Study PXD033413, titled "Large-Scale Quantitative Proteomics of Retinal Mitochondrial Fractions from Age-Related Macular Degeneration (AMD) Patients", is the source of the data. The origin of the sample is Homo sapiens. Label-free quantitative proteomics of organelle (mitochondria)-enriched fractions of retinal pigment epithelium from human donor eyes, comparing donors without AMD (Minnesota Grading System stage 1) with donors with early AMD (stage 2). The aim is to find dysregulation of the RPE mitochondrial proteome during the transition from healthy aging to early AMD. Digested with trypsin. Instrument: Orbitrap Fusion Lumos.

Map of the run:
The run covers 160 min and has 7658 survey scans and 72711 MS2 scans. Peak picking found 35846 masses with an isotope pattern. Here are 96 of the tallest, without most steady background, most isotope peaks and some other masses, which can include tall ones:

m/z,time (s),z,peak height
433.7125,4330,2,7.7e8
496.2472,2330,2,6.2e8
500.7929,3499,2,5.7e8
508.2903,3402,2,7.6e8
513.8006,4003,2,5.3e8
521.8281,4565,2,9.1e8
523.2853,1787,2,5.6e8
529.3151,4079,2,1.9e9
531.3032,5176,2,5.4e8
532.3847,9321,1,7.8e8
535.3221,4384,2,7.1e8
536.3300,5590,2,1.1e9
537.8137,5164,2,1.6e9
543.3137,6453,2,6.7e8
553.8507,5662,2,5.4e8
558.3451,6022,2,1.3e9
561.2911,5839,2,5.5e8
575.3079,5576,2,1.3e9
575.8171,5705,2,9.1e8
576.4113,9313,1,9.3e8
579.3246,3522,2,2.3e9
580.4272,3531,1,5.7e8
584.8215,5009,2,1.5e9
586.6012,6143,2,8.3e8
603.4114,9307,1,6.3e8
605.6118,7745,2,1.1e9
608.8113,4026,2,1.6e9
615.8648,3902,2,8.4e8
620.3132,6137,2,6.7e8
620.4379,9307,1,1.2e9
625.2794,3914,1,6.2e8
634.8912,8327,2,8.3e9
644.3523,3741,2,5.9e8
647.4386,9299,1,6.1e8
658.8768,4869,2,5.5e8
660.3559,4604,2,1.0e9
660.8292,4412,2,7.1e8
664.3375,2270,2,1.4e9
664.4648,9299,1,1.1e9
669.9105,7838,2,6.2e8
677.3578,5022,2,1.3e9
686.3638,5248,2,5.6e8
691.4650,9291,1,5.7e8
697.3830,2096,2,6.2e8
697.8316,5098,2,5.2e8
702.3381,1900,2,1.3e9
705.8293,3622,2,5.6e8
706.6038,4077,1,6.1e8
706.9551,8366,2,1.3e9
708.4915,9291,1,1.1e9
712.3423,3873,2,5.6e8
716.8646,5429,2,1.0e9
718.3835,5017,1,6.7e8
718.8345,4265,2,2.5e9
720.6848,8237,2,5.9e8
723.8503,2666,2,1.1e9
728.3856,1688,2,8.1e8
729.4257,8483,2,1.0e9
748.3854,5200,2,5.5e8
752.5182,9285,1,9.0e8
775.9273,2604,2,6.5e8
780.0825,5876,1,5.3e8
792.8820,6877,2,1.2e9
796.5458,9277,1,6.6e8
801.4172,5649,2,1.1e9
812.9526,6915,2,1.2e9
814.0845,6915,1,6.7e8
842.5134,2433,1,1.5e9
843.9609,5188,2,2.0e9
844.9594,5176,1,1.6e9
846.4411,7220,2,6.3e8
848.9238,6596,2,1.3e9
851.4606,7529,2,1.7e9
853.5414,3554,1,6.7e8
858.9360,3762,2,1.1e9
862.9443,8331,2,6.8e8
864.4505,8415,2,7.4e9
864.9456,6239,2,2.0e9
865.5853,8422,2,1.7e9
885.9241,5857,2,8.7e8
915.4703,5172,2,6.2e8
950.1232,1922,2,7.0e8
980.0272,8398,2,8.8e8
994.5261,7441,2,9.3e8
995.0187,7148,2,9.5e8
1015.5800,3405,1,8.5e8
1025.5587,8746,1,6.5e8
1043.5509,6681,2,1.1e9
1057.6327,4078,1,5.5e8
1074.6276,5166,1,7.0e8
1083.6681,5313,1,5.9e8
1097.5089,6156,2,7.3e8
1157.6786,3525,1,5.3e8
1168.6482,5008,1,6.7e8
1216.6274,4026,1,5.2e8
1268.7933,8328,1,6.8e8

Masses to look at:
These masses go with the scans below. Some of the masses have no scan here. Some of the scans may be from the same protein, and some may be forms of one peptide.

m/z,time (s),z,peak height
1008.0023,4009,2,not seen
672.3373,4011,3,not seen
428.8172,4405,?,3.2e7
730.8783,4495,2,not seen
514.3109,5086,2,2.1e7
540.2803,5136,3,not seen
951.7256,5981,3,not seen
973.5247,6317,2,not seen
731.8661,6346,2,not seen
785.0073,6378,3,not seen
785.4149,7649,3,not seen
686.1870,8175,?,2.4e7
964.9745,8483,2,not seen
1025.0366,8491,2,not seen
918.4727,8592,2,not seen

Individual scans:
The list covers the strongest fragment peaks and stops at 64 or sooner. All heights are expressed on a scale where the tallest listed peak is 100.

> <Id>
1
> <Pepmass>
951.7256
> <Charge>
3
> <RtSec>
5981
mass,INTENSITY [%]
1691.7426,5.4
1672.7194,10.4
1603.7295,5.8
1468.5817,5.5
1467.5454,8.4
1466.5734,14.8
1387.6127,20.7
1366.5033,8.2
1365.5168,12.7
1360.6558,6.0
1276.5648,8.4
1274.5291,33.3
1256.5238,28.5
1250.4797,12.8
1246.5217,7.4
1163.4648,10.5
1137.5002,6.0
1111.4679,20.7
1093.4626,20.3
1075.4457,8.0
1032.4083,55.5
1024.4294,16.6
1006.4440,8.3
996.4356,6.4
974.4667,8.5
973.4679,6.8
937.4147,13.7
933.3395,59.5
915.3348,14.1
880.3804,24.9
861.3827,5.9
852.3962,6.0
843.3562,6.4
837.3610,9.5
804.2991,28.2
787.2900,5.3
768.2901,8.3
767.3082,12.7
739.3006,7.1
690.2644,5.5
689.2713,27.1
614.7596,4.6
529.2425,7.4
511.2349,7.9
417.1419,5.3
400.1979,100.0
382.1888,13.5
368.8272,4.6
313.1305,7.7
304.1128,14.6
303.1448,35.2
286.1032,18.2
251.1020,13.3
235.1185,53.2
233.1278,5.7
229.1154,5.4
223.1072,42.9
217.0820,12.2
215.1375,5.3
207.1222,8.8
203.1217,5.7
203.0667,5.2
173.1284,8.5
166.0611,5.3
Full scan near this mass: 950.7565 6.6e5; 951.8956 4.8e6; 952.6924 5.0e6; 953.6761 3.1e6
Match: SYYESHLGSSYITDSMVEDC[Carbamidomethyl]EPHF (confident, 99%)
Source protein: Glycerophosphodiester phosphodiesterase 1 (GDE1, Q9NZC3)
Peak assignments:
m/z 203.0667: internal-DS
m/z 207.1222: internal-PH-CO
m/z 215.1375: internal-IT
m/z 217.0820: internal-ES
m/z 223.1072: a2
m/z 235.1185: internal-PH
m/z 251.1020: b2
m/z 286.1032: internal-TDS-H2O
m/z 303.1448: y2
m/z 304.1128: internal-TDS
m/z 382.1888: y3-H2O
m/z 400.1979: y3
m/z 511.2349: y4-H2O
m/z 529.2425: y4
m/z 689.2713: y5
m/z 739.3006: a6
m/z 767.3082: b6
m/z 804.2991: y6
m/z 880.3804: b7
m/z 915.3348: y7-H2O
m/z 933.3395: y7
m/z 937.4147: b8
m/z 996.4356: a9
m/z 1024.4294: b9
m/z 1032.4083: y8
m/z 1093.4626: b10-H2O
m/z 1111.4679: b10
m/z 1250.4797: y10
m/z 1256.5238: b11-H2O
m/z 1274.5291: b11
m/z 1365.5168: y11
m/z 1387.6127: b12
m/z 1466.5734: y12
m/z 1672.7194: b15-H2O

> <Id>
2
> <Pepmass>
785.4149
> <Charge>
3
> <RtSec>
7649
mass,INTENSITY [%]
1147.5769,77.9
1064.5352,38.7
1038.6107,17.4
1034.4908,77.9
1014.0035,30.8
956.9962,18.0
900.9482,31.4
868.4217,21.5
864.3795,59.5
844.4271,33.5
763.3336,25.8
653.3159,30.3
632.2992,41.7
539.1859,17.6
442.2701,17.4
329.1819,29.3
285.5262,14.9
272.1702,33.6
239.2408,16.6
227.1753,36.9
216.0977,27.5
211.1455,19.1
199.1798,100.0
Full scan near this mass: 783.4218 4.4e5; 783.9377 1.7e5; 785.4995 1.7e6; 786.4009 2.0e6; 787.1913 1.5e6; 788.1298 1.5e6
Match: LLTNLLSSDHILGITMGNQEGK (fairly confident, 90%)
Source protein: Formin-1 (FMN1, Q68DA7)
Peak assignments:
m/z 199.1798: a2
m/z 216.0977: internal-TN
m/z 227.1753: b2
m/z 329.1819: internal-LTN
m/z 442.2701: b4
m/z 632.2992: y6
m/z 763.3336: y7
m/z 864.3795: y8
m/z 956.9962: y18++
m/z 1014.0035: y19++
m/z 1034.4908: y10
m/z 1064.5352: y20++
m/z 1147.5769: y11

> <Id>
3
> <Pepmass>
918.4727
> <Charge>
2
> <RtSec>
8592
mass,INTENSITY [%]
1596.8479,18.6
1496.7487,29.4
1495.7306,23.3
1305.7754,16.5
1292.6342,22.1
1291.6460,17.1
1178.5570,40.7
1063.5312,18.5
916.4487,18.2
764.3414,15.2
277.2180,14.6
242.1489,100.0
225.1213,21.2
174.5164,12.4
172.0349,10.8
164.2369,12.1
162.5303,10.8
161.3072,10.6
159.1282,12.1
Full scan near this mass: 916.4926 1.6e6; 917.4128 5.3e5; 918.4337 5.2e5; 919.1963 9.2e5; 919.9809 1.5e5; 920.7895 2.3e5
Match: LQVGFIDFVC[Carbamidomethyl]TFVYK (fairly confident, 90%)
Source protein: Rod cGMP-specific 3',5'-cyclic phosphodiesterase subunit alpha (PDE6A, P16499) (or a close relative)
Peak assignments:
m/z 225.1213: b2-NH3
m/z 242.1489: b2
m/z 916.4487: y7
m/z 1063.5312: y8
m/z 1178.5570: y9
m/z 1291.6460: y10
m/z 1495.7306: y12

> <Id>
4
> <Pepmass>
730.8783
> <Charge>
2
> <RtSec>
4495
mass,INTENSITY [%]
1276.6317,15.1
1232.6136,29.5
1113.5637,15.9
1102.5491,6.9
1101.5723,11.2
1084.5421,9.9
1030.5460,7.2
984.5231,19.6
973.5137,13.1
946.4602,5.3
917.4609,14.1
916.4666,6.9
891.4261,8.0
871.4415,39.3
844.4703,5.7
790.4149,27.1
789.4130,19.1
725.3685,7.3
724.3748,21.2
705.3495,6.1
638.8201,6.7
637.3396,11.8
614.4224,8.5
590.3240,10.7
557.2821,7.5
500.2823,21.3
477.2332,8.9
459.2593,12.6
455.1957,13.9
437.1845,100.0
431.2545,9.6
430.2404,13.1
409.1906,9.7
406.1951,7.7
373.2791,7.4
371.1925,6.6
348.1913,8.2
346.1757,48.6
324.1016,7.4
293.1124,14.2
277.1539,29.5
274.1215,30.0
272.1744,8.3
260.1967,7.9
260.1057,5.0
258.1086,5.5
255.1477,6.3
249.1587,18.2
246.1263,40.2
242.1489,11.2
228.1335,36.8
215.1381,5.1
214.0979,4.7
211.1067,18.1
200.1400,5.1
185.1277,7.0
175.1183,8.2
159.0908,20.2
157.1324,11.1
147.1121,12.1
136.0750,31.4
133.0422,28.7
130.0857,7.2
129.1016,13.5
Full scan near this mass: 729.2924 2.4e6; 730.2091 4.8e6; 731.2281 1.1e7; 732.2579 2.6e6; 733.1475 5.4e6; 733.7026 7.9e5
Match: ALYELFSHPVER (confident, 99%)
Source protein: Transmembrane protein 231 (TMEM231, Q9H6L2)
Peak assignments:
m/z 136.0750: Y immonium
m/z 157.1324: a2
m/z 175.1183: y1
m/z 185.1277: b2
m/z 348.1913: b3
m/z 406.1951: internal-LYE
m/z 477.2332: b4
m/z 500.2823: y4
m/z 557.2821: y9++
m/z 590.3240: b5
m/z 637.3396: y5
m/z 638.8201: y10++
m/z 724.3748: y6
m/z 871.4415: y7
m/z 984.5231: y8
m/z 1113.5637: y9
m/z 1276.6317: y10

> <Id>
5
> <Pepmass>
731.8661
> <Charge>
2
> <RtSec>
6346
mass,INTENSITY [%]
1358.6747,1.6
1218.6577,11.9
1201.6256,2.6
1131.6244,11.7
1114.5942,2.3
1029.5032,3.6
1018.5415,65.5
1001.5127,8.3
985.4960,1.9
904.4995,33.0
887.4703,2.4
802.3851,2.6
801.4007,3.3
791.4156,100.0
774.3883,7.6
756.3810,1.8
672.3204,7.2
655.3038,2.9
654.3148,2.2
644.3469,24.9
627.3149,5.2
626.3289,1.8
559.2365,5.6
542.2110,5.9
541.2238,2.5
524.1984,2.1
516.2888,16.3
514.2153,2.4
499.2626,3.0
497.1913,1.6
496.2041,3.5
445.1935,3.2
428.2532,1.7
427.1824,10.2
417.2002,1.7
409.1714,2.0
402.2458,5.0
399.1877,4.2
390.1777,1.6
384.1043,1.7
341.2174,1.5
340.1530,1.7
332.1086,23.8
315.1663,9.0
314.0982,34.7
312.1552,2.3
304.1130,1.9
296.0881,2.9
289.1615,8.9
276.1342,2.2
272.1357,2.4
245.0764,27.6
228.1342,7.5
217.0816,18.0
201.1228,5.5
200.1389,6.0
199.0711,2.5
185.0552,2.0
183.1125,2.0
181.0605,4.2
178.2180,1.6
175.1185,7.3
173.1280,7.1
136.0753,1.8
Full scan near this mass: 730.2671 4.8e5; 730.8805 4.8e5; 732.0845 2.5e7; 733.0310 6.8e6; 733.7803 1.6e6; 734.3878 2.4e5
Match: DESLNIFQNLNR (confident, 99%)
Source protein: Rod cGMP-specific 3',5'-cyclic phosphodiesterase subunit alpha (PDE6A, P16499)
Peak assignments:
m/z 173.1280: internal-SL-CO
m/z 175.1185: y1
m/z 183.1125: internal-SL-H2O
m/z 200.1389: internal-LN-CO
m/z 201.1228: internal-SL
m/z 217.0816: a2
m/z 228.1342: internal-LN
m/z 245.0764: b2
m/z 272.1357: y2-NH3
m/z 276.1342: internal-FQ
m/z 289.1615: y2
m/z 304.1130: a3
m/z 314.0982: b3-H2O
m/z 315.1663: internal-SLN
m/z 332.1086: b3
m/z 341.2174: internal-LNI
m/z 390.1777: internal-FQN
m/z 402.2458: y3
m/z 417.2002: a4
m/z 427.1824: b4-H2O
m/z 428.2532: internal-SLNI
m/z 445.1935: b4
m/z 499.2626: y4-NH3
m/z 516.2888: y4
m/z 541.2238: b5-H2O
m/z 542.2110: b5-NH3
m/z 559.2365: b5
m/z 627.3149: y5-NH3
m/z 644.3469: y5
m/z 654.3148: b6-H2O
m/z 672.3204: b6
m/z 774.3883: y6-NH3
m/z 791.4156: y6
m/z 887.4703: y7-NH3
m/z 904.4995: y7
m/z 1001.5127: y8-NH3
m/z 1018.5415: y8
m/z 1114.5942: y9-NH3
m/z 1131.6244: y9
m/z 1201.6256: y10-NH3
m/z 1218.6577: y10

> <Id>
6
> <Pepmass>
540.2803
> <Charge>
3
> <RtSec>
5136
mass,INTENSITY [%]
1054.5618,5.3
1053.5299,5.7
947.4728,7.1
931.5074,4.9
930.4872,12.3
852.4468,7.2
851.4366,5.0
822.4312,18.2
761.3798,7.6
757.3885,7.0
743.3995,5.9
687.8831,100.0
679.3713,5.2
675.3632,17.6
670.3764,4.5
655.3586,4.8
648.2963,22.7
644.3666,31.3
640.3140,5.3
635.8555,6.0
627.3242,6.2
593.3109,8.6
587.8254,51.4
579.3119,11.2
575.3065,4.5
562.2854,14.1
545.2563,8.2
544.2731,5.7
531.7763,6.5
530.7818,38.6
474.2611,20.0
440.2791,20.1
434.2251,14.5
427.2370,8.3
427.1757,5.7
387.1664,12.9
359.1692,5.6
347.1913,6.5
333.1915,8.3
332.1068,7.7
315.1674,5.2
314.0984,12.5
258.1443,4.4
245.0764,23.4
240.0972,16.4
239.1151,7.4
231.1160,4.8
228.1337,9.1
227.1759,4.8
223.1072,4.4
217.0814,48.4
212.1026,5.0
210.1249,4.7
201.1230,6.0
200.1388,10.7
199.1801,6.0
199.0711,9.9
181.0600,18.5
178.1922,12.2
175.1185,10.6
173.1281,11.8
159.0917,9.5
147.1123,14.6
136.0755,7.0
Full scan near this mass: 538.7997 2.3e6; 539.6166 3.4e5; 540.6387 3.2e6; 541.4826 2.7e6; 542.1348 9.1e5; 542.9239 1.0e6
Relative to scan 5, the neutral mass is about 156.10 Da heavier. Recurring here: that scan's b2, b3 and y1.
Match: DESLNIFQNLNRR (fairly confident, 90%)
Source protein: Rod cGMP-specific 3',5'-cyclic phosphodiesterase subunit alpha (PDE6A, P16499)
Peak assignments:
m/z 173.1281: internal-SL-CO
m/z 175.1185: y1
m/z 200.1388: internal-LN-CO
m/z 201.1230: internal-SL
m/z 217.0814: a2
m/z 228.1337: internal-LN
m/z 245.0764: b2
m/z 314.0984: b3-H2O
m/z 315.1674: internal-SLN
m/z 332.1068: b3
m/z 474.2611: y7++
m/z 579.3119: y9-NH3++
m/z 587.8254: y9++
m/z 635.8555: y10-NH3++
m/z 644.3666: y10++
m/z 655.3586: y5-NH3
m/z 679.3713: y11-NH3++
m/z 687.8831: y11++
m/z 743.3995: y12-H2O++
m/z 930.4872: y7-NH3

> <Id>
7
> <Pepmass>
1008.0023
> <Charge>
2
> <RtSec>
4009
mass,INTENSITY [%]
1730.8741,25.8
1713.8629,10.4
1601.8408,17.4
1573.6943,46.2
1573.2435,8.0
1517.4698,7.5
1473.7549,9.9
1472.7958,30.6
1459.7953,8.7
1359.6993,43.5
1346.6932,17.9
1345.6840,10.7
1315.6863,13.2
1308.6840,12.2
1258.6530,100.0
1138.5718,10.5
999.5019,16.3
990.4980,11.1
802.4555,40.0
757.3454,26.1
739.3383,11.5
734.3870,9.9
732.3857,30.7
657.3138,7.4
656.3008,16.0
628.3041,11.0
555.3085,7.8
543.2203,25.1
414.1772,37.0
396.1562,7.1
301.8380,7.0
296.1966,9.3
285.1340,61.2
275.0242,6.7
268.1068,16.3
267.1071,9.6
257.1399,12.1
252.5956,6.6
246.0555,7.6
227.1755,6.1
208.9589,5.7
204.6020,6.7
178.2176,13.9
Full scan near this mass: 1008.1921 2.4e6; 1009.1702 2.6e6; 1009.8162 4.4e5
Match: FHEEITPMLDGITNNRK (fairly confident, 90%)
Source protein: Rod cGMP-specific 3',5'-cyclic phosphodiesterase subunit alpha (PDE6A, P16499)
Peak assignments:
m/z 257.1399: a2
m/z 267.1071: internal-HE
m/z 285.1340: b2
m/z 414.1772: b3
m/z 543.2203: b4
m/z 656.3008: b5
m/z 739.3383: b6-H2O
m/z 757.3454: b6
m/z 802.4555: y7
m/z 999.5019: p-NH3++
m/z 1258.6530: y11
m/z 1359.6993: y12
m/z 1472.7958: y13
m/z 1601.8408: y14
m/z 1713.8629: y15-NH3
m/z 1730.8741: y15

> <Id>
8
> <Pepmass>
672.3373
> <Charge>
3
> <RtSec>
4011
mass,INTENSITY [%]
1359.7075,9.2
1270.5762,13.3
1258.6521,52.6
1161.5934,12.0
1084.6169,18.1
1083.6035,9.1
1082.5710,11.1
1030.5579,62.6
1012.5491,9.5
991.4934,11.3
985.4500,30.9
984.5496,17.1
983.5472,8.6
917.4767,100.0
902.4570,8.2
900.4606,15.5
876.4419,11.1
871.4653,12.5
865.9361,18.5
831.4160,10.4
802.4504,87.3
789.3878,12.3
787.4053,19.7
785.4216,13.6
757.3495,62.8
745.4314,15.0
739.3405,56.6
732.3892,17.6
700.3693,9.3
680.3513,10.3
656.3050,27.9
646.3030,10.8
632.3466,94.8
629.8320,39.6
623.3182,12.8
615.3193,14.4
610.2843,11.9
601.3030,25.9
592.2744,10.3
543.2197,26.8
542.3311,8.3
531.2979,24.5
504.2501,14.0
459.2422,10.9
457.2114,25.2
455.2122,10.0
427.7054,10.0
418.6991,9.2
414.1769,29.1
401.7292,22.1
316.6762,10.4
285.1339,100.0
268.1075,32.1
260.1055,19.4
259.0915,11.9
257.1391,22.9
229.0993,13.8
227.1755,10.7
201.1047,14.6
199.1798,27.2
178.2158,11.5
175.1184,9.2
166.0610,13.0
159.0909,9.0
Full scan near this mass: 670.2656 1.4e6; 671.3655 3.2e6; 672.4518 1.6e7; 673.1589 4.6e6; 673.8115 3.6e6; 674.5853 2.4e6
The same neutral mass as scan 7, at another charge and at about the same time. Shared peaks include scan 7's b2, b3, b4, b5, b6, y7, y11 and y12.
Match: FHEEITPMLDGITNNRK (confident, 99%)
Source protein: Rod cGMP-specific 3',5'-cyclic phosphodiesterase subunit alpha (PDE6A, P16499)
Peak assignments:
m/z 201.1047: internal-PM-CO
m/z 229.0993: internal-PM
m/z 257.1391: a2
m/z 259.0915: internal-EE
m/z 285.1339: b2
m/z 316.6762: y5++
m/z 401.7292: y7++
m/z 414.1769: b3
m/z 418.6991: b7-H2O++
m/z 427.7054: b7++
m/z 457.2114: internal-PMLD
m/z 459.2422: y8++
m/z 531.2979: y4
m/z 543.2197: b4
m/z 615.3193: y5-NH3
m/z 623.3182: y16+++
m/z 629.8320: y11++
m/z 632.3466: y5
m/z 656.3050: b5
m/z 680.3513: y12++
m/z 739.3405: b6-H2O
m/z 745.4314: y6
m/z 757.3495: b6
m/z 785.4216: y7-NH3
m/z 802.4504: y7
m/z 865.9361: y15++
m/z 900.4606: y8-NH3
m/z 917.4767: y8
m/z 985.4500: b8
m/z 1012.5491: y9-H2O
m/z 1030.5579: y9
m/z 1161.5934: y10
m/z 1258.6521: y11
m/z 1270.5762: b11
m/z 1359.7075: y12

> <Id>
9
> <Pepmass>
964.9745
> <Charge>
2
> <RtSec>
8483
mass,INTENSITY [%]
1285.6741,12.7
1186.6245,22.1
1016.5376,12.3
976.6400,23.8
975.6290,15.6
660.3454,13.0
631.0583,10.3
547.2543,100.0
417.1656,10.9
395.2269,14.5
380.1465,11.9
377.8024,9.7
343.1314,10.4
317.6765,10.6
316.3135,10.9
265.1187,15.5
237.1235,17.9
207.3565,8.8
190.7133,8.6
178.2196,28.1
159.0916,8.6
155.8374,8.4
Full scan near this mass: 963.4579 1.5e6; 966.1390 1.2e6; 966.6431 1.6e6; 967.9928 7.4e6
Match: TYDTYVGIGWLIPGMDK (fairly confident, 90%)
Source protein: Peptidyl-prolyl cis-trans isomerase FKBP9 (FKBP9, O95302)
Peak assignments:
m/z 159.0916: W immonium
m/z 237.1235: a2
m/z 265.1187: b2
m/z 380.1465: b3
m/z 547.2543: y5
m/z 660.3454: y6
m/z 1016.5376: y9
m/z 1186.6245: y11
m/z 1285.6741: y12

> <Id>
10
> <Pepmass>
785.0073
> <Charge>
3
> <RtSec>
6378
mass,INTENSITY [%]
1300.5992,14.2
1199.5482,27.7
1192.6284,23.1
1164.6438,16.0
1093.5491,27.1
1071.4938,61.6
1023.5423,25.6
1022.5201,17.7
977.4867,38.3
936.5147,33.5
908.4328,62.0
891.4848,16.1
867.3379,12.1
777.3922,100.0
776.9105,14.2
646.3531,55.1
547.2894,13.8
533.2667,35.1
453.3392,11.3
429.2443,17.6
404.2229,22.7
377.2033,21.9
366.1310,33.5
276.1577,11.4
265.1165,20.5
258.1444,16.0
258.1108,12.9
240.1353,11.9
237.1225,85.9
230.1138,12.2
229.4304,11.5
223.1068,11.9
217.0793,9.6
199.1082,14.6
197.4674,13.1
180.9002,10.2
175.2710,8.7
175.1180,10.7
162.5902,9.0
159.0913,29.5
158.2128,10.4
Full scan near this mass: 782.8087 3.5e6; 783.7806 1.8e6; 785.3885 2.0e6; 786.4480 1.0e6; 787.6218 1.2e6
Match: TYESEQEWTQYMMLEQTR (confident, 99%)
Source protein: Rod cGMP-specific 3',5'-cyclic phosphodiesterase subunit alpha (PDE6A, P16499)
Peak assignments:
m/z 159.0913: W immonium
m/z 175.1180: y1
m/z 217.0793: internal-ES
m/z 230.1138: internal-TQ
m/z 237.1225: a2
m/z 265.1165: b2
m/z 404.2229: y3
m/z 533.2667: y4
m/z 646.3531: y5
m/z 777.3922: y6
m/z 867.3379: b7
m/z 908.4328: y7
m/z 1071.4938: y8
m/z 1199.5482: y9
m/z 1300.5992: y10

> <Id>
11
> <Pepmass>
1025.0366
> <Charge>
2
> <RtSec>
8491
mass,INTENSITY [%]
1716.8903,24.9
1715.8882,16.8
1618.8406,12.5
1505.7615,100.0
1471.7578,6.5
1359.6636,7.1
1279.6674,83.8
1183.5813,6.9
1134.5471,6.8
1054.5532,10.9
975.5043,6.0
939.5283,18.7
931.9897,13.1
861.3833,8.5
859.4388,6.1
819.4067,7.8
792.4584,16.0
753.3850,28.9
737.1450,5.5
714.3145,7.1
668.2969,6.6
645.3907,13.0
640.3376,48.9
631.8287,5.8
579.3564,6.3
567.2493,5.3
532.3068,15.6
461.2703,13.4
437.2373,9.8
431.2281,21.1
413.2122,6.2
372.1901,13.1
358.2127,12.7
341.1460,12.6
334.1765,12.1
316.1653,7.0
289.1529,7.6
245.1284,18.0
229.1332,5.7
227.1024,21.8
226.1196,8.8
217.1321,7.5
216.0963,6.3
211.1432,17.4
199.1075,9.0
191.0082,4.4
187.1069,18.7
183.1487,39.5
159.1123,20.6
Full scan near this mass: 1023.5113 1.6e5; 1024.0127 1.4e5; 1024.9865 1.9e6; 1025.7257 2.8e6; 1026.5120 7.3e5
Match: SVFPLPEPQDFFLASQVK (confident, 99%)
Source protein: Formin-1 (FMN1, Q68DA7)
Peak assignments:
m/z 159.1123: a2
m/z 183.1487: internal-PL-CO
m/z 187.1069: b2
m/z 199.1075: internal-PE-CO
m/z 211.1432: internal-PL
m/z 216.0963: internal-SQ
m/z 217.1321: internal-FP-CO
m/z 226.1196: internal-PQ
m/z 227.1024: internal-PE
m/z 245.1284: internal-FP
m/z 316.1653: b3-H2O
m/z 334.1765: b3
m/z 341.1460: internal-PQD
m/z 358.2127: internal-FPL
m/z 413.2122: b4-H2O
m/z 431.2281: b4
m/z 437.2373: internal-PLPE
m/z 461.2703: y4
m/z 532.3068: y5
m/z 631.8287: y11-NH3++
m/z 640.3376: y11++
m/z 645.3907: y6
m/z 753.3850: y13++
m/z 792.4584: y7
m/z 931.9897: y16++
m/z 939.5283: y8
m/z 1054.5532: y9
m/z 1279.6674: y11
m/z 1505.7615: y13
m/z 1618.8406: y14
m/z 1715.8882: y15
m/z 1716.8903: y15 isotope

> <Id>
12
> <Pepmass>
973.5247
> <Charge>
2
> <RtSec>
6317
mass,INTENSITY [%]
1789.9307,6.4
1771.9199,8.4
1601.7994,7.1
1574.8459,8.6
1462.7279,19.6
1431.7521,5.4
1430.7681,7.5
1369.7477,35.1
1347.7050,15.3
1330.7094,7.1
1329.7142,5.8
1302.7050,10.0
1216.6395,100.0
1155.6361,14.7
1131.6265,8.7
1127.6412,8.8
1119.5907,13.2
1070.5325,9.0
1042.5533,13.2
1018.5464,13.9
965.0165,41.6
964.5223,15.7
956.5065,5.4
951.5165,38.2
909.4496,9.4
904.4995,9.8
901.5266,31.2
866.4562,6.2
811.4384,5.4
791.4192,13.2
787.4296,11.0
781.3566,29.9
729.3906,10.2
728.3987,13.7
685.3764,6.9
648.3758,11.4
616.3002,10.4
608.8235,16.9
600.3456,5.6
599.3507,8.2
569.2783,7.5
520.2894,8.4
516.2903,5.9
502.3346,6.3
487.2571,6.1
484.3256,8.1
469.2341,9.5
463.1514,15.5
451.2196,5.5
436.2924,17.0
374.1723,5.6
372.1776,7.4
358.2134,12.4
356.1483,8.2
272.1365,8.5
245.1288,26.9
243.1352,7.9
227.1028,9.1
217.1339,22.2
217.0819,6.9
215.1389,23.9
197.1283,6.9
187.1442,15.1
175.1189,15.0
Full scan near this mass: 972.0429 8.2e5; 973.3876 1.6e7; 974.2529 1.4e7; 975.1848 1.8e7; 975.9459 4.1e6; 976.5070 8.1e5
Against scan 5, this peptide measures about 483.32 Da heavier. Shared peaks include scan 5's y1, y4, y6, y7, y8 and y9. Moved by the same mass: scan 5's b2 to 728.3987 (b6 here), b5 to 1042.5533 (b9 here), b6 to 1155.6361 (b10 here).
Match: TLLRDESLNIFQNLNR (confident, 99%)
Source protein: Rod cGMP-specific 3',5'-cyclic phosphodiesterase subunit alpha (PDE6A, P16499)
Peak assignments:
m/z 175.1189: y1
m/z 187.1442: a2
m/z 197.1283: b2-H2O
m/z 215.1389: b2
m/z 272.1365: y2-NH3
m/z 484.3256: b4
m/z 516.2903: y4
m/z 599.3507: b5
m/z 728.3987: b6
m/z 791.4192: y6
m/z 866.4562: y14++
m/z 904.4995: y7
m/z 964.5223: p-H2O++
m/z 965.0165: p-NH3++
m/z 1018.5464: y8
m/z 1042.5533: b9
m/z 1127.6412: a10
m/z 1131.6265: y9
m/z 1155.6361: b10
m/z 1302.7050: b11
m/z 1347.7050: y11
m/z 1430.7681: b12
m/z 1462.7279: y12
m/z 1601.7994: y13-NH3
m/z 1771.9199: b15

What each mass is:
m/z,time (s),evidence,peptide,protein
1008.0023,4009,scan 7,FHEEITPMLDGITNNRK,PDE6A
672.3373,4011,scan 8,FHEEITPMLDGITNNRK,PDE6A
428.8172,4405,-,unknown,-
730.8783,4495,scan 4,ALYELFSHPVER,TMEM231
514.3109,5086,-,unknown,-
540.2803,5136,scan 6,DESLNIFQNLNRR,PDE6A
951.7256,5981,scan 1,SYYESHLGSSYITDSMVEDC[Carbamidomethyl]EPHF,GDE1
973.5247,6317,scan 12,TLLRDESLNIFQNLNR,PDE6A
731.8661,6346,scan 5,DESLNIFQNLNR,PDE6A
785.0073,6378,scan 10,TYESEQEWTQYMMLEQTR,PDE6A
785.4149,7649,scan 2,LLTNLLSSDHILGITMGNQEGK,FMN1
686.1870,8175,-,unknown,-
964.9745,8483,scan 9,TYDTYVGIGWLIPGMDK,FKBP9
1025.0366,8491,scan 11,SVFPLPEPQDFFLASQVK,FMN1
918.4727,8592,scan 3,LQVGFIDFVC[Carbamidomethyl]TFVYK,PDE6A (or a close relative)

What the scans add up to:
- Scans 2 and 11: 2 peptides of Formin-1 (FMN1, Q68DA7). These scans cover residues 97-118 and 1245-1262 of its 1419 residues.
- Scans 3, 5, 6, 7, 8, 10 and 12: 6 peptides of Rod cGMP-specific 3',5'-cyclic phosphodiesterase subunit alpha (PDE6A, P16499). These scans cover residues 637-653, 690-707, 772-786 and 791-807 of its 860 residues. 1 of the peptides could also come from a close relative.